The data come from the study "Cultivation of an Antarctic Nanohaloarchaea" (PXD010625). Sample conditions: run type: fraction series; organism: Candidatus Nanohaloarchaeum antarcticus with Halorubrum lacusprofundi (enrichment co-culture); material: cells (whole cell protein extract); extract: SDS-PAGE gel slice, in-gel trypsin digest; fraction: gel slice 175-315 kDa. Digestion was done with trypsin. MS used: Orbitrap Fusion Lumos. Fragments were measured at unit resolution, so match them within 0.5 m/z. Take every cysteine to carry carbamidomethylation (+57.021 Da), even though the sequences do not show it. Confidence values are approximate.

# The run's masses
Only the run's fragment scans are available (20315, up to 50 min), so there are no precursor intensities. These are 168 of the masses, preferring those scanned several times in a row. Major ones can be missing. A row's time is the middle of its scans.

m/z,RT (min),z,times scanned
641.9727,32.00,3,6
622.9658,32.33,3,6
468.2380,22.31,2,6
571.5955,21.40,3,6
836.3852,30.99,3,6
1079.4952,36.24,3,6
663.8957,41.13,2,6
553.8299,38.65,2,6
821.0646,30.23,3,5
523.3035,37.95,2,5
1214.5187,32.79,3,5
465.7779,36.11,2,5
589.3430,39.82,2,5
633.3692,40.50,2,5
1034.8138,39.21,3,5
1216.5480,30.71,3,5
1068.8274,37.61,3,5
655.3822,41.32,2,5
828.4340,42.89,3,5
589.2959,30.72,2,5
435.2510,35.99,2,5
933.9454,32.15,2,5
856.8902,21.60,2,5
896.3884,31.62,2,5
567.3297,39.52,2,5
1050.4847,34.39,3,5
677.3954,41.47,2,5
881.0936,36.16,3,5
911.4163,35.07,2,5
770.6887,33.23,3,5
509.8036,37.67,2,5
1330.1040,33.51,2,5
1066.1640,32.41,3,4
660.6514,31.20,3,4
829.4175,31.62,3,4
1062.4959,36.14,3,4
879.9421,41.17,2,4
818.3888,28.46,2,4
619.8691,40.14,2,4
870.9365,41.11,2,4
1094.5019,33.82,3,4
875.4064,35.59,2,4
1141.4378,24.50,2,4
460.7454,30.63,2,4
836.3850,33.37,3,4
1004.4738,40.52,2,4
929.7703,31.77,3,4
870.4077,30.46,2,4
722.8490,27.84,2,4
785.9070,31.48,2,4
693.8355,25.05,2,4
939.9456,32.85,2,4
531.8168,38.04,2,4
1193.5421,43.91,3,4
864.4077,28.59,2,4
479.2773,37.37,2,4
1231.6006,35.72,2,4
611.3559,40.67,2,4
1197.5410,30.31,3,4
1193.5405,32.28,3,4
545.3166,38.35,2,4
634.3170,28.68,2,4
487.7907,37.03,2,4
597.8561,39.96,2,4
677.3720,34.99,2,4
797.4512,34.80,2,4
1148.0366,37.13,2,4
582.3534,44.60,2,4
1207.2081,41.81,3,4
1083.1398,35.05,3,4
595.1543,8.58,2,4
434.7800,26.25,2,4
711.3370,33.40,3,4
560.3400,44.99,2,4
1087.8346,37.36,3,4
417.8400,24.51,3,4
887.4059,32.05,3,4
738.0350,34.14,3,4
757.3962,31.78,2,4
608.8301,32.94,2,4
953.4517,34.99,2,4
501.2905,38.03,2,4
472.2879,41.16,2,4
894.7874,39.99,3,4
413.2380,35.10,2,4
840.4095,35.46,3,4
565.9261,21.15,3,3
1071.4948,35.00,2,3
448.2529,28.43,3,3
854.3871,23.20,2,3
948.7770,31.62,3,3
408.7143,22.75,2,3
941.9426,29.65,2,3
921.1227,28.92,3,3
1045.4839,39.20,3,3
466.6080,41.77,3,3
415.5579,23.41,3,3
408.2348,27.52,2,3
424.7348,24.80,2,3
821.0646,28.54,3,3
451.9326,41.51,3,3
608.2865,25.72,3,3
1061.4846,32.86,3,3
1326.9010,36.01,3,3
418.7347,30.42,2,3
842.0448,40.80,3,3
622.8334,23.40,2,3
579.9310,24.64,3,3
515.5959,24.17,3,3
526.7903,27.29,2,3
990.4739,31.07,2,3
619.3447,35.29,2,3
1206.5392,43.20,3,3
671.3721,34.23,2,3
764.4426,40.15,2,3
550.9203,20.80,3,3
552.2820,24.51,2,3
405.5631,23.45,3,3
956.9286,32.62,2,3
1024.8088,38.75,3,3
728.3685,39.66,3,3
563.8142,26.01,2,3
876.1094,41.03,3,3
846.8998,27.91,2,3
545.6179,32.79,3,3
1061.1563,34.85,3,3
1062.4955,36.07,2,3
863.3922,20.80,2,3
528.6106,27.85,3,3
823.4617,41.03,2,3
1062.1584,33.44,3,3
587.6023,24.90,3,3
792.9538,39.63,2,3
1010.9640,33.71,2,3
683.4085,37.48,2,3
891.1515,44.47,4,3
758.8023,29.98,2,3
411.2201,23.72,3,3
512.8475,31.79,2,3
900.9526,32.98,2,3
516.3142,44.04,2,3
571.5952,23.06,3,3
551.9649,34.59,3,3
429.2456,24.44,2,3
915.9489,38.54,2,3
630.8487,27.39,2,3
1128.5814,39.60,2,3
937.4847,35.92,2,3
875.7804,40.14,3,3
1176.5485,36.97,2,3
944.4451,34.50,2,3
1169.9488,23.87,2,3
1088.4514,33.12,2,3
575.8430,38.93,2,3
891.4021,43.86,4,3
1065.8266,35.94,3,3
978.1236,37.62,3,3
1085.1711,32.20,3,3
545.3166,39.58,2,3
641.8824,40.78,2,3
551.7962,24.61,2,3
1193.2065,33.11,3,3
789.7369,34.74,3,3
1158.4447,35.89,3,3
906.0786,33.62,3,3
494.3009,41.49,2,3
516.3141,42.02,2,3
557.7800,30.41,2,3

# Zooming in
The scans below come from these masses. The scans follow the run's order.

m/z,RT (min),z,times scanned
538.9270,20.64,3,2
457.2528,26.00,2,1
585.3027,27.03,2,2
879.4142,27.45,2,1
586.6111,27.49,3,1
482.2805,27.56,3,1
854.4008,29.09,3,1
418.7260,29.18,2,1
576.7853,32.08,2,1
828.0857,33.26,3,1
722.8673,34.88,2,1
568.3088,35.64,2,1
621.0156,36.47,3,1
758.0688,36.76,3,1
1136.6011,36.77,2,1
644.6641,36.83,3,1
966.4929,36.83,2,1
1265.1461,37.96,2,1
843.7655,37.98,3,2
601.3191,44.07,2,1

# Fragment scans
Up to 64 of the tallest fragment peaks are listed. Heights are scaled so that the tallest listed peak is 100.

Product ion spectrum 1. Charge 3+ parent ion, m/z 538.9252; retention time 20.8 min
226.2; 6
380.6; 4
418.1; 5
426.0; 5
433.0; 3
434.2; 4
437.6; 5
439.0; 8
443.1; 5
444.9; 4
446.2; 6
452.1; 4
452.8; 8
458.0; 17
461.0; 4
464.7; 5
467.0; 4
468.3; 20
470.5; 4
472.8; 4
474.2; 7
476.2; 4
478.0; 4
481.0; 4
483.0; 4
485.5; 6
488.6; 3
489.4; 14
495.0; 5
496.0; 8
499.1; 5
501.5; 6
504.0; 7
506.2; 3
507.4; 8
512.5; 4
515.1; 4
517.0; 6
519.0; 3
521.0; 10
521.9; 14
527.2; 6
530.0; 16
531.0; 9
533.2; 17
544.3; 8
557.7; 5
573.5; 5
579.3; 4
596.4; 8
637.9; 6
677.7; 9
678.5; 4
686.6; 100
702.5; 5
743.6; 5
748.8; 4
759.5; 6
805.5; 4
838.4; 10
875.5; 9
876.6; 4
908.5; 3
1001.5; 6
Assignments: 468.3 y4 | 596.4 y5 +Q | 759.5 y6 +Y | 444.9 y7^2 +E | 637.9 y10^2 +ERT | 686.6 y11^2 +P | 458.0 y11^3 | 838.4 b7-18 | 677.7 y11-18^2 or y11-17^2 | 533.2 precursor-18^3
Interpretation: ENPERTEYQGVHR [99%]

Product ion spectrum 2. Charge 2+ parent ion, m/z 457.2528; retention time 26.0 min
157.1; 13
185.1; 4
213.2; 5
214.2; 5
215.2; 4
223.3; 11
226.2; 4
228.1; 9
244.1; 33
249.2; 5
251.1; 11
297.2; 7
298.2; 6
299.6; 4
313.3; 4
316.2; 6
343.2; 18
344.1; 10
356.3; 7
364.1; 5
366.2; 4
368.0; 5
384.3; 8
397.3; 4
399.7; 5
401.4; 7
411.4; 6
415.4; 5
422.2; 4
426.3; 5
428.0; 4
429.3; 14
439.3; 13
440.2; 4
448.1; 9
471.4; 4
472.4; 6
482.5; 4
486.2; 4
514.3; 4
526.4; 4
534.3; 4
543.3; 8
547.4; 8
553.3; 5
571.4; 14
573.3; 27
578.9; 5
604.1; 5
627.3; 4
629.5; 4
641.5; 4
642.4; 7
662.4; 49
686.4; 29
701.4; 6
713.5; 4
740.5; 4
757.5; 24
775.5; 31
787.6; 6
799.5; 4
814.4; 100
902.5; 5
Assignments: 244.1 y2 +PK | 343.2 y3 +V | 573.3 y5 +DD | 686.4 y6 +I | 757.5 y7 +A | 814.4 y8 +G | 157.1 b2 +VG | 228.1 b3 +A | 571.4 b6 +IDD | 226.2 y2-18 | 740.5 y7-17 | 553.3 b6-18 | 313.3 a4 | 543.3 a6 | 448.1 precursor-18^2
Interpretation: VGAIDDVPK [99%]

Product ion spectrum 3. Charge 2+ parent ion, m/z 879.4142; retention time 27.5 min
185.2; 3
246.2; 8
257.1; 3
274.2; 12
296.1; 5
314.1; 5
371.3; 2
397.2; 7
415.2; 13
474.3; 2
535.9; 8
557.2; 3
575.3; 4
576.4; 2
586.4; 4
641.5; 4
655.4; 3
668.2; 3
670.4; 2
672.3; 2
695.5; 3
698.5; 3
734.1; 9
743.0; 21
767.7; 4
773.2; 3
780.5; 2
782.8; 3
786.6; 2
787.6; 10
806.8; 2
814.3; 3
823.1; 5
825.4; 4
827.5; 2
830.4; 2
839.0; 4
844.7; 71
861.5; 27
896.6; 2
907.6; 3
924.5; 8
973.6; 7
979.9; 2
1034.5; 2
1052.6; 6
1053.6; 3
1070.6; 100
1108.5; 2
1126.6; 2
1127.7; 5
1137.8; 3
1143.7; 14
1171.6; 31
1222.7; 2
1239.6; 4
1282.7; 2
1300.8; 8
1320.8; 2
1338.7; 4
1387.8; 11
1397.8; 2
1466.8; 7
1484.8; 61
Assignments: 787.6 y7 | 844.7 y8 +G | 973.6 y9 +E | 1070.6 y10 +P | 535.9 y10^2 | 1171.6 y11 +T | 586.4 y11^2 | 1300.8 y12 +E | 1387.8 y13 +S | 1484.8 y14 +P | 743.0 y14^2 | 823.1 y15^2 +C | 274.2 b2 +IC | 371.3 b3 +P | 827.5 y8-17 | 1052.6 y10-18 | 1282.7 y12-18 | 1466.8 y14-18 | 734.1 y14-18^2 | 670.4 b6-18 | 896.6 b8-18 | 246.2 a2 or y2
Interpretation: ICPSETPEGPNCGLVK [99%]

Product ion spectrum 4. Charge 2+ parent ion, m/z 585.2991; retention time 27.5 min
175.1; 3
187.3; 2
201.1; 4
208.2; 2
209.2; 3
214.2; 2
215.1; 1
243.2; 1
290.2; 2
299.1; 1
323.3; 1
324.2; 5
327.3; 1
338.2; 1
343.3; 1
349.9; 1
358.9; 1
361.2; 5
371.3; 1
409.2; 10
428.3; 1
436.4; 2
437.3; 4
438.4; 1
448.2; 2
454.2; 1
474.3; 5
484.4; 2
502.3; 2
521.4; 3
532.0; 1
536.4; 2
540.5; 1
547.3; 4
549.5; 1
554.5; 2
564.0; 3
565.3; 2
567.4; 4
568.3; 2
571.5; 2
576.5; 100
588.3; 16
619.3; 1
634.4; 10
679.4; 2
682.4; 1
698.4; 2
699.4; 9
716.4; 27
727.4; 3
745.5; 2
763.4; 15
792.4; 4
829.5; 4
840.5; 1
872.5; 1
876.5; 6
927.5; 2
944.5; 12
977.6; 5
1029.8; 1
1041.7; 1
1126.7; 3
Assignments: 175.1 y1 +R | 290.2 y2 +D | 361.2 y3 +A | 474.3 y4 +L | 588.3 y5 +N | 716.4 y6 +Q | 829.5 y7 +I | 944.5 y8 +D | 521.4 y9^2 +P | 699.4 y6-17 | 209.2 b2-17 | 324.2 b3-17 | 437.3 b4-17 | 679.4 b6-17 | 792.4 b7-17 | 977.6 b9-18 | 576.5 precursor-18^2 | 438.4 b4-17 M+1
Interpretation: QPDIQNLADR [99%]

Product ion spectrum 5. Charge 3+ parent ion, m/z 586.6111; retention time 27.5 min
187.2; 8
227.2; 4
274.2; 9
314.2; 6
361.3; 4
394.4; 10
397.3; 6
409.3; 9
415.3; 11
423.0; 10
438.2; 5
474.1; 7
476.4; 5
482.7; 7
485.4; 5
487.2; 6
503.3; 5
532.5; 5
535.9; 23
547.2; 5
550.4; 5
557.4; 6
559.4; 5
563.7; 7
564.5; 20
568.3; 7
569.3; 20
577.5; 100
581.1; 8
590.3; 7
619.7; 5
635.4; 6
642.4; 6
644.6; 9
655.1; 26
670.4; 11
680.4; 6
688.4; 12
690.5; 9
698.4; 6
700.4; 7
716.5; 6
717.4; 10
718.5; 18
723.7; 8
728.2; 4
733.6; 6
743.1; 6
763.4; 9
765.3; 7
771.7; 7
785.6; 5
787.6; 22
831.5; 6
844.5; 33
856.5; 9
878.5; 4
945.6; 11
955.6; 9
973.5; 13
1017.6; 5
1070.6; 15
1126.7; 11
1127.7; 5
Same neutral mass as scan 3, in a different charge state and at about the same time. Recurring here: that scan's b2, y7, y8, y9, y10, y10^2 and y14^2.
Assignments: 690.5 y6 | 787.6 y7 +P | 394.4 y7^2 | 844.5 y8 +G | 423.0 y8^2 | 973.5 y9 +E | 487.2 y9^2 | 1070.6 y10 +P | 535.9 y10^2 | 743.1 y14^2 | 274.2 b2 +IC | 688.4 b6 | 785.6 b7 +P | 700.4 b13^2 | 955.6 y9-18 | 577.5 y11-18^2 | 569.3 b5-18 | 670.4 b6-18
Interpretation: ICPSETPEGPNCGLVK [90%]

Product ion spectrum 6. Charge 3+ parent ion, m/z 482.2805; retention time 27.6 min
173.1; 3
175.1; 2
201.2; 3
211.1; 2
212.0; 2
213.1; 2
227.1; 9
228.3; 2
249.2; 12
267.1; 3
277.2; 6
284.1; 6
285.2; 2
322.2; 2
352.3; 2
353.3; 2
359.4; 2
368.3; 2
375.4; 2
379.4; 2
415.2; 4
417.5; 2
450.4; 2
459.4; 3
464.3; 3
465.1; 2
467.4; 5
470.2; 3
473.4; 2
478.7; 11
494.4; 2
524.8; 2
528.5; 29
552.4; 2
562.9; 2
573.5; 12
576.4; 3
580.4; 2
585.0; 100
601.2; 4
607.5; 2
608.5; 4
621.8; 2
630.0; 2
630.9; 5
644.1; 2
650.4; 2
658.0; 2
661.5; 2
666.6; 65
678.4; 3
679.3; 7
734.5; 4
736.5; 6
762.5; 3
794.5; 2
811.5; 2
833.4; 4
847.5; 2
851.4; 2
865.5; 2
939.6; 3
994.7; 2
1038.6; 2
Assignments: 175.1 y1 +R | 601.2 y5 | 379.4 y6^2 +R | 478.7 y8^2 +QA | 528.5 y9^2 +V | 585.0 y10^2 +I | 666.6 y11^2 +Y | 277.2 b2 +IY | 249.2 a2
Interpretation: IYIVQARPETVR [99%]

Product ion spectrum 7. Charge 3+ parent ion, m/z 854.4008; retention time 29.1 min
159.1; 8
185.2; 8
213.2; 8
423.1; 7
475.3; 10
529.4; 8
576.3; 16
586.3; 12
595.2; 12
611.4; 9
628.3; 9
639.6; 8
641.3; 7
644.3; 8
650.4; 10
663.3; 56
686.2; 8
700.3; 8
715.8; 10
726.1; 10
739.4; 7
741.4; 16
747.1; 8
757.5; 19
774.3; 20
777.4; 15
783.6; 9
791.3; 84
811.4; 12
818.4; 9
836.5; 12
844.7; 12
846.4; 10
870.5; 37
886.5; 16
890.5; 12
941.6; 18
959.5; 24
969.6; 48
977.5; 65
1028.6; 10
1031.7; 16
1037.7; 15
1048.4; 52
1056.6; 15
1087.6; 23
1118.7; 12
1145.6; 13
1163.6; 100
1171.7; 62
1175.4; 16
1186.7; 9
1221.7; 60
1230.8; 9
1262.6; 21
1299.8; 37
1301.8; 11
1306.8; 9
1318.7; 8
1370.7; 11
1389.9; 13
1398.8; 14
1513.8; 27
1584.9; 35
Assignments: 475.3 y4 | 576.3 y5 +T | 663.3 y6 +S | 791.3 y7 +Q | 977.5 y8 +W | 1048.4 y9 +A | 1163.6 y10 +D | 1262.6 y11 +V | 846.4 y15^2 | 1175.4 y21^2 | 213.2 b2 +LV | 870.5 b8 | 969.6 b9 +V | 1056.6 b10 +S | 1171.7 b11 +D | 586.3 b11^2 | 1299.8 b12 +Q | 650.4 b12^2 | 1398.8 b13 +V | 700.3 b13^2 | 1513.8 b14 +D | 757.5 b14^2 | 1584.9 b15 +A | 774.3 y7-17 | 959.5 y8-18 | 1145.6 y10-18 | 641.3 b12-18^2 | 185.2 a2 | 1028.6 a10 | 741.4 b7 or y19^3 | 159.1 imm W
Interpretation: LVAGRDEEVSDQVDAWQSTNEGR [99%]

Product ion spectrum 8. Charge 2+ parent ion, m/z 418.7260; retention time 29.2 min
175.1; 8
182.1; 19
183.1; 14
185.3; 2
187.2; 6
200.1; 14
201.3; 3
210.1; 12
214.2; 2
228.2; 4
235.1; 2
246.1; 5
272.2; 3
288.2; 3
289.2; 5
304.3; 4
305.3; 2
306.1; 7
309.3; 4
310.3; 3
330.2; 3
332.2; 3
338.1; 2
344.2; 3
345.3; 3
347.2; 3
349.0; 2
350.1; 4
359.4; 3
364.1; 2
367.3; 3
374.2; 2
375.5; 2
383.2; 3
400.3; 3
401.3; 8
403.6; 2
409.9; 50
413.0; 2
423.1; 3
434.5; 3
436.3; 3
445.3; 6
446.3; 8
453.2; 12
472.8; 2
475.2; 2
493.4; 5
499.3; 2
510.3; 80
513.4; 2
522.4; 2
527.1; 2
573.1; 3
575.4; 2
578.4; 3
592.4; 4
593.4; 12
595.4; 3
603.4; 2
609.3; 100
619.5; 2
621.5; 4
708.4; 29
Assignments: 175.1 y1 +R | 306.1 y2 +M | 453.2 y3 +F | 510.3 y4 +G | 609.3 y5 +V | 708.4 y6 +V | 228.2 b2 +QV | 210.1 b2-18 | 309.3 b3-18 | 200.1 a2 | 409.9 precursor-18^2
Interpretation: QVVGFMR [98%]

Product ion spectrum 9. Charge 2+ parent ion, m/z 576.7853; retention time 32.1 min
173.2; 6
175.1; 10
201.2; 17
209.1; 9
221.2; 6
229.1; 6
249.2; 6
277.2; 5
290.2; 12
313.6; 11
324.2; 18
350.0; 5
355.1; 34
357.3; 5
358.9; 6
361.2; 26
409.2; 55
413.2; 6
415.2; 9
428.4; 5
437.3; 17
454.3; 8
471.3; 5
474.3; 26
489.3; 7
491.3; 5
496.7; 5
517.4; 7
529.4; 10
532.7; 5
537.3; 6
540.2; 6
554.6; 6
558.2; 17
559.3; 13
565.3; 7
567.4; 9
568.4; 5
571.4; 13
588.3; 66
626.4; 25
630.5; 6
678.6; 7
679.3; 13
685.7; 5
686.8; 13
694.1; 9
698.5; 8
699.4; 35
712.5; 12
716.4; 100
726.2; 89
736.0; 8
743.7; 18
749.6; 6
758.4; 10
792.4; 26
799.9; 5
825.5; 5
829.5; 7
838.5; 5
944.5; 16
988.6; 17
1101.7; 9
Compared with scan 4, the neutral mass is about 17.03 Da lighter. Recurring here: that scan's y1, y2, y3, y4, y5, y6, y7 and y8.
Assignments: 175.1 y1 +R | 290.2 y2 +D | 361.2 y3 +A | 474.3 y4 +L | 588.3 y5 +N | 716.4 y6 +Q | 358.9 y6^2 | 829.5 y7 +I | 415.2 y7^2 | 944.5 y8 +D | 209.1 b2 +[-17.0265]-QP | 324.2 b3 +D | 437.3 b4 +I | 565.3 b5 +Q | 679.3 b6 +N | 792.4 b7 +L | 571.4 y5-17 | 698.5 y6-18 | 699.4 y6-17 | 409.2 a4 | 537.3 a5
Interpretation: [-17.0265]-QPDIQNLADR [99%]

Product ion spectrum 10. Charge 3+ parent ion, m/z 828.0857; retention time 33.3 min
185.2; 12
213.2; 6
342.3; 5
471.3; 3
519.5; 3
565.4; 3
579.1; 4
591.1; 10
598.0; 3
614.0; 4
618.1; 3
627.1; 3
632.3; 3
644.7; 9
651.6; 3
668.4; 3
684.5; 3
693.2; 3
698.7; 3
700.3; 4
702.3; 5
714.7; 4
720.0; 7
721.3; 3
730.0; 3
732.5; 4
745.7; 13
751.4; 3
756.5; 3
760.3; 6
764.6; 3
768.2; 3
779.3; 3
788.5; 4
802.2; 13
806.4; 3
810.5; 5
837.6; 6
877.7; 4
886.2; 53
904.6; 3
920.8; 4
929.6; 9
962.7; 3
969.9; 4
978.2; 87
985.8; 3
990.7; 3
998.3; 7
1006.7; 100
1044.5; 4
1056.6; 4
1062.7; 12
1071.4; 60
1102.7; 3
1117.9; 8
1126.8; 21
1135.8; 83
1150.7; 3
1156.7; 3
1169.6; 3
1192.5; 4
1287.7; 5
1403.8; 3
Assignments: 519.5 y5 | 632.3 y6 +I | 1287.7 y11 | 644.7 y11^2 | 745.7 y13^2 +SD | 802.2 y14^2 +L | 837.6 y15^2 +A | 886.2 y16^2 +P | 591.1 y16^3 | 929.6 y17^2 +S | 978.2 y18^2 +P | 1006.7 y19^2 +G | 1071.4 y20^2 +E | 1135.8 y21^2 +E | 213.2 b2 +VI | 342.3 b3 +E | 471.3 b4 +E | 1126.8 y21-18^2 | 185.2 a2
Interpretation: VIEEGPSPALSDELREQIGESAR [99%]

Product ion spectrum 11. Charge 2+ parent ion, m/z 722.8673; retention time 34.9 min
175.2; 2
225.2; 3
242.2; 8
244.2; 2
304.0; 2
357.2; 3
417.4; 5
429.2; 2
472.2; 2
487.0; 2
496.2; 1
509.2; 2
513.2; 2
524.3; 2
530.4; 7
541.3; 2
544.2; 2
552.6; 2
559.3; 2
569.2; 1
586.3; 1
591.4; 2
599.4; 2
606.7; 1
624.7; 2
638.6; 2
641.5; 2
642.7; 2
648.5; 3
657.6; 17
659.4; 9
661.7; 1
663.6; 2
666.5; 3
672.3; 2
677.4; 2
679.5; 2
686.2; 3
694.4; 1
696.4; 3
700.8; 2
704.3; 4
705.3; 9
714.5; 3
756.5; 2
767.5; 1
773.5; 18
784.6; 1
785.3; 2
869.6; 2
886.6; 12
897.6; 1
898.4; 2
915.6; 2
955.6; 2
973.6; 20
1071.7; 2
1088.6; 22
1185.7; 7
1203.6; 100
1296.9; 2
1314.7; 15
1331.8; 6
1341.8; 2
Assignments: 175.2 y1 +R | 417.4 y3 +LE | 530.4 y4 +L | 659.4 y5 +E | 773.5 y6 +N | 886.6 y7 +L | 973.6 y8 +S | 1088.6 y9 +D | 1203.6 y10 +D | 1331.8 y11 +Q | 666.5 y11^2 | 242.2 b2 +LQ | 357.2 b3 +D | 559.3 b5 +DS | 955.6 y8-18 | 1185.7 y10-18 | 1314.7 y11-17 | 657.6 y11-18^2 | 225.2 b2-17 | 898.4 b8-17
Interpretation: LQDDSLNELLER [99%]

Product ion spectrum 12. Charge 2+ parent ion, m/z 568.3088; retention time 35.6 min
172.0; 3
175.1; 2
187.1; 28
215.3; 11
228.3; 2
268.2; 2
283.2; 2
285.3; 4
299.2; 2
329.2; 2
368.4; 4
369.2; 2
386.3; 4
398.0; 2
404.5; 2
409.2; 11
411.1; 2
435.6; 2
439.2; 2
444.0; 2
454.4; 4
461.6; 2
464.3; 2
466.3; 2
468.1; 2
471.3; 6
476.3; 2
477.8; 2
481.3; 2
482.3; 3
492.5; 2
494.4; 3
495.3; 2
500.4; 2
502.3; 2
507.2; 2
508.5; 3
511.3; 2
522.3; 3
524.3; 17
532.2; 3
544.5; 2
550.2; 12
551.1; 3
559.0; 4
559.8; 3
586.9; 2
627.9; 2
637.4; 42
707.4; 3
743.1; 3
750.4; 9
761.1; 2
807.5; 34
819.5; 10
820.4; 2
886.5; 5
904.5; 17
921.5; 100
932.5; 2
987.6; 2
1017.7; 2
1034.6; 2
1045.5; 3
Assignments: 175.1 y1 +R | 409.2 y3 +SF | 524.3 y4 +D | 637.4 y5 +I | 750.4 y6 +I | 807.5 y7 +G | 921.5 y8 +N | 215.3 b2 +TL | 386.3 b4 +NG | 904.5 y8-17 | 368.4 b4-18 | 482.3 b5-17 | 187.1 a2
Interpretation: TLNGIIDSFR [99%]

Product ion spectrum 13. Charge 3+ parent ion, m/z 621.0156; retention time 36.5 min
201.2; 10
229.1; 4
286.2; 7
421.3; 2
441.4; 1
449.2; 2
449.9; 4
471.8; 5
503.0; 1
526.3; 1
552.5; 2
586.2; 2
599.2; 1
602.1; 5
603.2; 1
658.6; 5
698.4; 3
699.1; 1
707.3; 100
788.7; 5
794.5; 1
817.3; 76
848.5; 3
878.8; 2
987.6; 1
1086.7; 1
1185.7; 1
Assignments: 848.5 y8 | 552.5 y10^2 +VR | 602.1 y11^2 +V | 658.6 y12^2 +L | 707.3 y13^2 +P | 471.8 y13^3 | 788.7 y14^2 +Y | 817.3 y15^2 +G | 229.1 b2 +DI | 286.2 b3 +G | 449.2 b4 +Y | 201.2 a2 | 421.3 a4
Interpretation: DIGYPLVVRPSYVLGGR [99%]

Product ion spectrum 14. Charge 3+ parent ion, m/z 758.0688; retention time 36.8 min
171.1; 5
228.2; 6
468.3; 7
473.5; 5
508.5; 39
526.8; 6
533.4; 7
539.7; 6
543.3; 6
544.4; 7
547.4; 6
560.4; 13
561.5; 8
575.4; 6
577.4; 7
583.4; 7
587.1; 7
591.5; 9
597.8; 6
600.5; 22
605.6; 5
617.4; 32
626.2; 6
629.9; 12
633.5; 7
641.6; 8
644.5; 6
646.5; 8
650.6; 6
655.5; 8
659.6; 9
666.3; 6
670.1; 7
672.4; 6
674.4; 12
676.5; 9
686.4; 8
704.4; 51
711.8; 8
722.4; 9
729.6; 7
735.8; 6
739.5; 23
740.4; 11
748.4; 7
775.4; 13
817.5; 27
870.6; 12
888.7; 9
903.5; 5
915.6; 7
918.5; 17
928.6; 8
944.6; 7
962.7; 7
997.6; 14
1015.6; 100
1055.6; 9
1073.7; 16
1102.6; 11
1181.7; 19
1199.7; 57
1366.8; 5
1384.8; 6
Assignments: 560.4 y5 | 617.4 y6 +G | 704.4 y7 +S | 817.5 y8 +L | 918.5 y9 +T | 1015.6 y10 +P | 508.5 y10^2 | 1102.6 y11 +S | 1199.7 y12 +P | 600.5 y12^2 | 1384.8 y14 +GQ | 171.1 b2 +AV | 228.2 b3 +G | 674.4 b7 | 775.4 b8 +T | 888.7 b9 +L | 1073.7 b11 +GQ | 686.4 y7-18 | 997.6 y10-18 | 1181.7 y12-18 | 591.5 y12-18^2 | 1366.8 y14-18 | 870.6 b9-18 | 1055.6 b11-18 | 533.4 a6 | 646.5 a7
Interpretation: AVGLGYLTLGQPSPTLSGGEAQR [99%]

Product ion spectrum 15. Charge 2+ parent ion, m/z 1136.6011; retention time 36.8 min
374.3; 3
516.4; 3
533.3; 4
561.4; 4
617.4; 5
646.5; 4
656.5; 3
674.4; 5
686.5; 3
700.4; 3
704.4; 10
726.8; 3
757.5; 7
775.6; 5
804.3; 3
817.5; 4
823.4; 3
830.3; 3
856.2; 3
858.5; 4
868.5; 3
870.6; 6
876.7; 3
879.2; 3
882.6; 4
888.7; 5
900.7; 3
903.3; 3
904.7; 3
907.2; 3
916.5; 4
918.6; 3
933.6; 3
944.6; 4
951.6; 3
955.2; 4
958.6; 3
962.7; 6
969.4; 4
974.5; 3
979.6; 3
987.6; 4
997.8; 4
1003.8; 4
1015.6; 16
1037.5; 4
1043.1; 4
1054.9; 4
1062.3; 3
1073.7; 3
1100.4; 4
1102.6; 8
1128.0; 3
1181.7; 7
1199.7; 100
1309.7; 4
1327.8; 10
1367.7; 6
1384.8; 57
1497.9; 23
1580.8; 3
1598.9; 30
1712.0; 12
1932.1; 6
The same neutral mass as scan 14, in a different charge state and at about the same time. Recurring here: scan 14's y6, y7, y8, y9, y10, y11, y12 and y14.
Assignments: 374.3 y3 +AQR | 617.4 y6 +GGE | 704.4 y7 +S | 817.5 y8 +L | 918.6 y9 +T | 1015.6 y10 +P | 1102.6 y11 +S | 1199.7 y12 +P | 1327.8 y13 +Q | 1384.8 y14 +G | 1497.9 y15 +L | 1598.9 y16 +T | 1712.0 y17 +L | 1932.1 y19 +GY | 561.4 b6 | 674.4 b7 +L | 775.6 b8 +T | 888.7 b9 +L | 1073.7 b11 +GQ | 686.5 y7-18 | 1181.7 y12-18 | 1309.7 y13-18 | 1367.7 y14-17 | 1580.8 y16-18 | 656.5 b7-18 | 757.5 b8-18 | 870.6 b9-18 | 533.3 a6 | 646.5 a7
Interpretation: AVGLGYLTLGQPSPTLSGGEAQR [99%]

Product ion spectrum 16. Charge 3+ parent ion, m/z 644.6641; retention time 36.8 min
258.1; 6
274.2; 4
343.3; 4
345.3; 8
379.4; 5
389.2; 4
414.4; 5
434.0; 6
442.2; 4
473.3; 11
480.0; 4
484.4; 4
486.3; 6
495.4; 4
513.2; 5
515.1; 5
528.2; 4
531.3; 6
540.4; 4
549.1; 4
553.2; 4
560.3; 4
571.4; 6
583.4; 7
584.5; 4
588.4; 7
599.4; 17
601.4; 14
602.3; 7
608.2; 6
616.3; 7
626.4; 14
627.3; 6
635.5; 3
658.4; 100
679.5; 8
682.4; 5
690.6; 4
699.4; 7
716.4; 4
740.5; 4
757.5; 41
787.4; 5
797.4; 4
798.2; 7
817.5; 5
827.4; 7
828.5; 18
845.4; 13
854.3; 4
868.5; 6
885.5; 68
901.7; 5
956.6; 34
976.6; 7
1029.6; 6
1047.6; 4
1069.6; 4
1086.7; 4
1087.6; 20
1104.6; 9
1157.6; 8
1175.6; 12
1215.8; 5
Assignments: 274.2 y2 +VR | 345.3 y3 +A | 473.3 y4 +Q | 601.4 y5 +Q | 658.4 y6 +G | 757.5 y7 +V | 828.5 y8 +A | 885.5 y9 +G | 956.6 y10 +A | 1087.6 y11 +M | 1215.8 y12 +Q | 389.2 b4 | 616.3 b6 +NL | 845.4 b8 +TQ | 976.6 b9 +M | 1047.6 b10 +A | 1104.6 b11 +G | 1175.6 b12 +A | 583.4 y5-18 | 258.1 b3-18 | 599.4 b6-17 | 699.4 b7-18 | 827.4 b8-18 | 1029.6 b10-18 | 1157.6 b12-18 | 817.5 a8 | 602.3 y5 M+1
Interpretation: GSMLNLTQMAGAVGQQAVR [99%]

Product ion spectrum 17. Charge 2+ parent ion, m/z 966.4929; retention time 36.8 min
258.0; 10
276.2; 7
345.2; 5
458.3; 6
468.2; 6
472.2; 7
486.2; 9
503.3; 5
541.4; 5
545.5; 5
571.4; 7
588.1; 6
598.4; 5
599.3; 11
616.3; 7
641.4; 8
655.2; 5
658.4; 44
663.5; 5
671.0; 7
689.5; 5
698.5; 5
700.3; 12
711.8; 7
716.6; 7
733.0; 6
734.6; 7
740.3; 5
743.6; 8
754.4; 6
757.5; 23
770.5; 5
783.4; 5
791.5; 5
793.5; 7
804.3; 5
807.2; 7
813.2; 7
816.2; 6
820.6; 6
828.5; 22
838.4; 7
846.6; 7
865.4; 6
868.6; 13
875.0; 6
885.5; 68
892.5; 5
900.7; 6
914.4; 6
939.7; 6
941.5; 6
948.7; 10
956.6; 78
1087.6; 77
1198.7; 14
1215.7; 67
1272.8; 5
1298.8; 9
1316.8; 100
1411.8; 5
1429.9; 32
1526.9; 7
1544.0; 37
The same neutral mass as scan 16, at another charge and at about the same time. Recurring here: scan 16's b6, y3, y6, y7, y9, y10, y11 and y12.
Assignments: 345.2 y3 +AVR | 658.4 y6 +GQQ | 757.5 y7 +V | 885.5 y9 +GA | 956.6 y10 +A | 1087.6 y11 +M | 1215.7 y12 +Q | 1316.8 y13 +T | 1429.9 y14 +L | 1544.0 y15 +N | 276.2 b3 +GSM | 503.3 b5 +LN | 616.3 b6 +L | 641.4 y6-17 | 868.6 y9-17 | 1198.7 y12-17 | 1298.8 y13-18 | 1411.8 y14-18 | 1526.9 y15-17 | 258.0 b3-18 | 486.2 b5-17 | 598.4 b6-18 | 599.3 b6-17 | 700.3 b7-17 | 689.5 a7 | 828.5 y8 or b8-17
Interpretation: GSMLNLTQMAGAVGQQAVR [99%]

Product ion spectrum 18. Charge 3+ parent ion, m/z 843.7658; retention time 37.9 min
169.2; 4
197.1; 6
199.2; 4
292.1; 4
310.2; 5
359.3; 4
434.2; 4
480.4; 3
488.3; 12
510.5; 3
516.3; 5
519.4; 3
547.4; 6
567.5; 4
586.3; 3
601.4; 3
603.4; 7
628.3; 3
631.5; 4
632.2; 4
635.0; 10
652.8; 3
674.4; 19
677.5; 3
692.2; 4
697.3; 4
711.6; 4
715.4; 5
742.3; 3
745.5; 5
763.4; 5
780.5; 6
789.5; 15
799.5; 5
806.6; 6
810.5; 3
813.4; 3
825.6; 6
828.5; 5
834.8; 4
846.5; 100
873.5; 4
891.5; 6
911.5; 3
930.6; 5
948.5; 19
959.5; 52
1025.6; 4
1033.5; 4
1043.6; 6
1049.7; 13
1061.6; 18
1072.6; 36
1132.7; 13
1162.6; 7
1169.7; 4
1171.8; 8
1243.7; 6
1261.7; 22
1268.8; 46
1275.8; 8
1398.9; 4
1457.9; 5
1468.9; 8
Assignments: 359.3 y3 +IAR | 488.3 y4 +E | 603.4 y5 +D | 674.4 y6 +A | 789.5 y7 +D | 846.5 y8 +G | 959.5 y9 +L | 480.4 y9^2 | 1072.6 y10 +L | 1171.8 y11 +V | 1268.8 y12 +P | 635.0 y12^2 | 1468.9 y14 +AE | 434.2 b4 | 547.4 b5 +L | 763.4 b7 +SE | 891.5 b8 +Q | 948.5 b9 +G | 1061.6 b10 +I | 1132.7 b11 +A | 1261.7 b12 +E | 631.5 b12^2 | 1457.9 b14 +PV | 828.5 y8-18 | 745.5 b7-18 | 873.5 b8-18 | 1043.6 b10-18 | 1243.7 b12-18 | 519.4 a5
Interpretation: AAYQLSEQGIAEPVLLGDADEIAR [99%]

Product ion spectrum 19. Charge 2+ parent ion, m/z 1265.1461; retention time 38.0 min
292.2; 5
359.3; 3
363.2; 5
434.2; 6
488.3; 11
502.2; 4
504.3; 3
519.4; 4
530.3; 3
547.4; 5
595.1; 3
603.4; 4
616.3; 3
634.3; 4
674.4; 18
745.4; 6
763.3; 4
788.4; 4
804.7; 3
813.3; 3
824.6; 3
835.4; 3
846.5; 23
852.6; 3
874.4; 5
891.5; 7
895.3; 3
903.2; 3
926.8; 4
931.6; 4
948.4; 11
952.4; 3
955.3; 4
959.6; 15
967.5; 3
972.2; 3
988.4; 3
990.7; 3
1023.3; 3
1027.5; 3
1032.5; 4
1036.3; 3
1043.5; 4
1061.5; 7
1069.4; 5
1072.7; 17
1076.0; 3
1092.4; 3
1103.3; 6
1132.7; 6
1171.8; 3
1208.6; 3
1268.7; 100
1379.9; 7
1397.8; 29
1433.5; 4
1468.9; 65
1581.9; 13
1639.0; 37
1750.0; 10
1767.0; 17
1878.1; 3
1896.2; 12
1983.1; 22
The same neutral mass as scan 18, at another charge and at about the same time. Shared peaks include that scan's y5, y6, y8, y9, y10, y11, y12 and y14.
Assignments: 359.3 y3 +IAR | 488.3 y4 +E | 603.4 y5 +D | 674.4 y6 +A | 846.5 y8 +GD | 959.6 y9 +L | 1072.7 y10 +L | 1171.8 y11 +V | 1268.7 y12 +P | 1397.8 y13 +E | 1468.9 y14 +A | 1581.9 y15 +I | 1639.0 y16 +G | 1767.0 y17 +Q | 1896.2 y18 +E | 1983.1 y19 +S | 434.2 b4 | 547.4 b5 +L | 634.3 b6 +S | 763.3 b7 +E | 891.5 b8 +Q | 948.4 b9 +G | 1061.5 b10 +I | 1132.7 b11 +A | 1379.9 y13-18 | 1750.0 y17-17 | 1878.1 y18-18 | 530.3 b5-17 | 616.3 b6-18 | 745.4 b7-18 | 874.4 b8-17 | 931.6 b9-17 | 1043.5 b10-18 | 519.4 a5
Interpretation: AAYQLSEQGIAEPVLLGDADEIAR [99%]

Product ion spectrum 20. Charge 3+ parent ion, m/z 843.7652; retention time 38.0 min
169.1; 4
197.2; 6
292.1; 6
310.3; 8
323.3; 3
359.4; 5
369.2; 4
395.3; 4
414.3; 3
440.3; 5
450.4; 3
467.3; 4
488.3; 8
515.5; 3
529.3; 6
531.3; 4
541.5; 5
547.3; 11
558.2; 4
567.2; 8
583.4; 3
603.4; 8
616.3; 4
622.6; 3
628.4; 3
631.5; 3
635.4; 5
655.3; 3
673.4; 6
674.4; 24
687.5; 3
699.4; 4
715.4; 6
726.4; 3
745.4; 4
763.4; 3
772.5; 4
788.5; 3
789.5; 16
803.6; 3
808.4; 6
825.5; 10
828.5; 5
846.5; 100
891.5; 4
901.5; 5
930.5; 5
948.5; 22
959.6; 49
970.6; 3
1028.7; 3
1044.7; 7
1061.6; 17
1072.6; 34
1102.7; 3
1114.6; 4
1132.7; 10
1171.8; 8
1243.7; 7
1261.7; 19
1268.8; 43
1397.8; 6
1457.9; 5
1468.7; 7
Same precursor as scan 18 and at about the same time. The peaks in common include that scan's y6, y7, y8, y9, y10, y11, y12 and y14.
Assignments: 359.4 y3 +IAR | 488.3 y4 +E | 603.4 y5 +D | 674.4 y6 +A | 789.5 y7 +D | 395.3 y7^2 | 846.5 y8 +G | 959.6 y9 +L | 1072.6 y10 +L | 1171.8 y11 +V | 1268.8 y12 +P | 1397.8 y13 +E | 699.4 y13^2 | 1468.7 y14 +A | 547.3 b5 | 763.4 b7 +SE | 891.5 b8 +Q | 948.5 b9 +G | 1061.6 b10 +I | 1132.7 b11 +A | 1261.7 b12 +E | 631.5 b12^2 | 1457.9 b14 +PV | 772.5 y7-17 | 828.5 y8-18 | 529.3 b5-18 | 616.3 b6-18 | 745.4 b7-18 | 930.5 b9-18 | 1044.7 b10-17 | 1114.6 b11-18 | 1243.7 b12-18
Interpretation: AAYQLSEQGIAEPVLLGDADEIAR [99%]

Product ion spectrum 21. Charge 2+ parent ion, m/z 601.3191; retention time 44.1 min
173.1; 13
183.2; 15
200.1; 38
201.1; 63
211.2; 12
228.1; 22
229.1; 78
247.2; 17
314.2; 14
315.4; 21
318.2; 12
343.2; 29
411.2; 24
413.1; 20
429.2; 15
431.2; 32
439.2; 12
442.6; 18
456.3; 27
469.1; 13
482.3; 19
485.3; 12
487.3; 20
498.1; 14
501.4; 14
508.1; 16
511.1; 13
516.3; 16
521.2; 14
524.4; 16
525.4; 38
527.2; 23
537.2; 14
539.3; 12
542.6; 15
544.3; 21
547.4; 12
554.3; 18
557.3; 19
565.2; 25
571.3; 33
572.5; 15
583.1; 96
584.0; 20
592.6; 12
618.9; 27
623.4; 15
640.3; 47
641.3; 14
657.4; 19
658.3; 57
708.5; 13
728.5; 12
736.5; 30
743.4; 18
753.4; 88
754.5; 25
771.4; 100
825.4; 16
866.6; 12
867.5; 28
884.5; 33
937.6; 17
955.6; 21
Assignments: -
Interpretation: unknown

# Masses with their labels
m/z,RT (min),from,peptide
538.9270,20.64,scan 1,ENPERTEYQGVHR
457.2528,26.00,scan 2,VGAIDDVPK
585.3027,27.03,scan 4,QPDIQNLADR
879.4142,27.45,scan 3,ICPSETPEGPNCGLVK
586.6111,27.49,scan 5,ICPSETPEGPNCGLVK
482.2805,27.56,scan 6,IYIVQARPETVR
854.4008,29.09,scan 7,LVAGRDEEVSDQVDAWQSTNEGR
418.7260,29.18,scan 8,QVVGFMR
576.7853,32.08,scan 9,[-17.0265]-QPDIQNLADR
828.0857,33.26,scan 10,VIEEGPSPALSDELREQIGESAR
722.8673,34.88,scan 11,LQDDSLNELLER
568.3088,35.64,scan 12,TLNGIIDSFR
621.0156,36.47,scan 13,DIGYPLVVRPSYVLGGR
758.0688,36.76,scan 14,AVGLGYLTLGQPSPTLSGGEAQR
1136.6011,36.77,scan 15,AVGLGYLTLGQPSPTLSGGEAQR
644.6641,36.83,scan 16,GSMLNLTQMAGAVGQQAVR
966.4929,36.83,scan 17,GSMLNLTQMAGAVGQQAVR
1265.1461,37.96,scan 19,AAYQLSEQGIAEPVLLGDADEIAR
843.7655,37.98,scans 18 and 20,AAYQLSEQGIAEPVLLGDADEIAR
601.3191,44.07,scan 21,unknown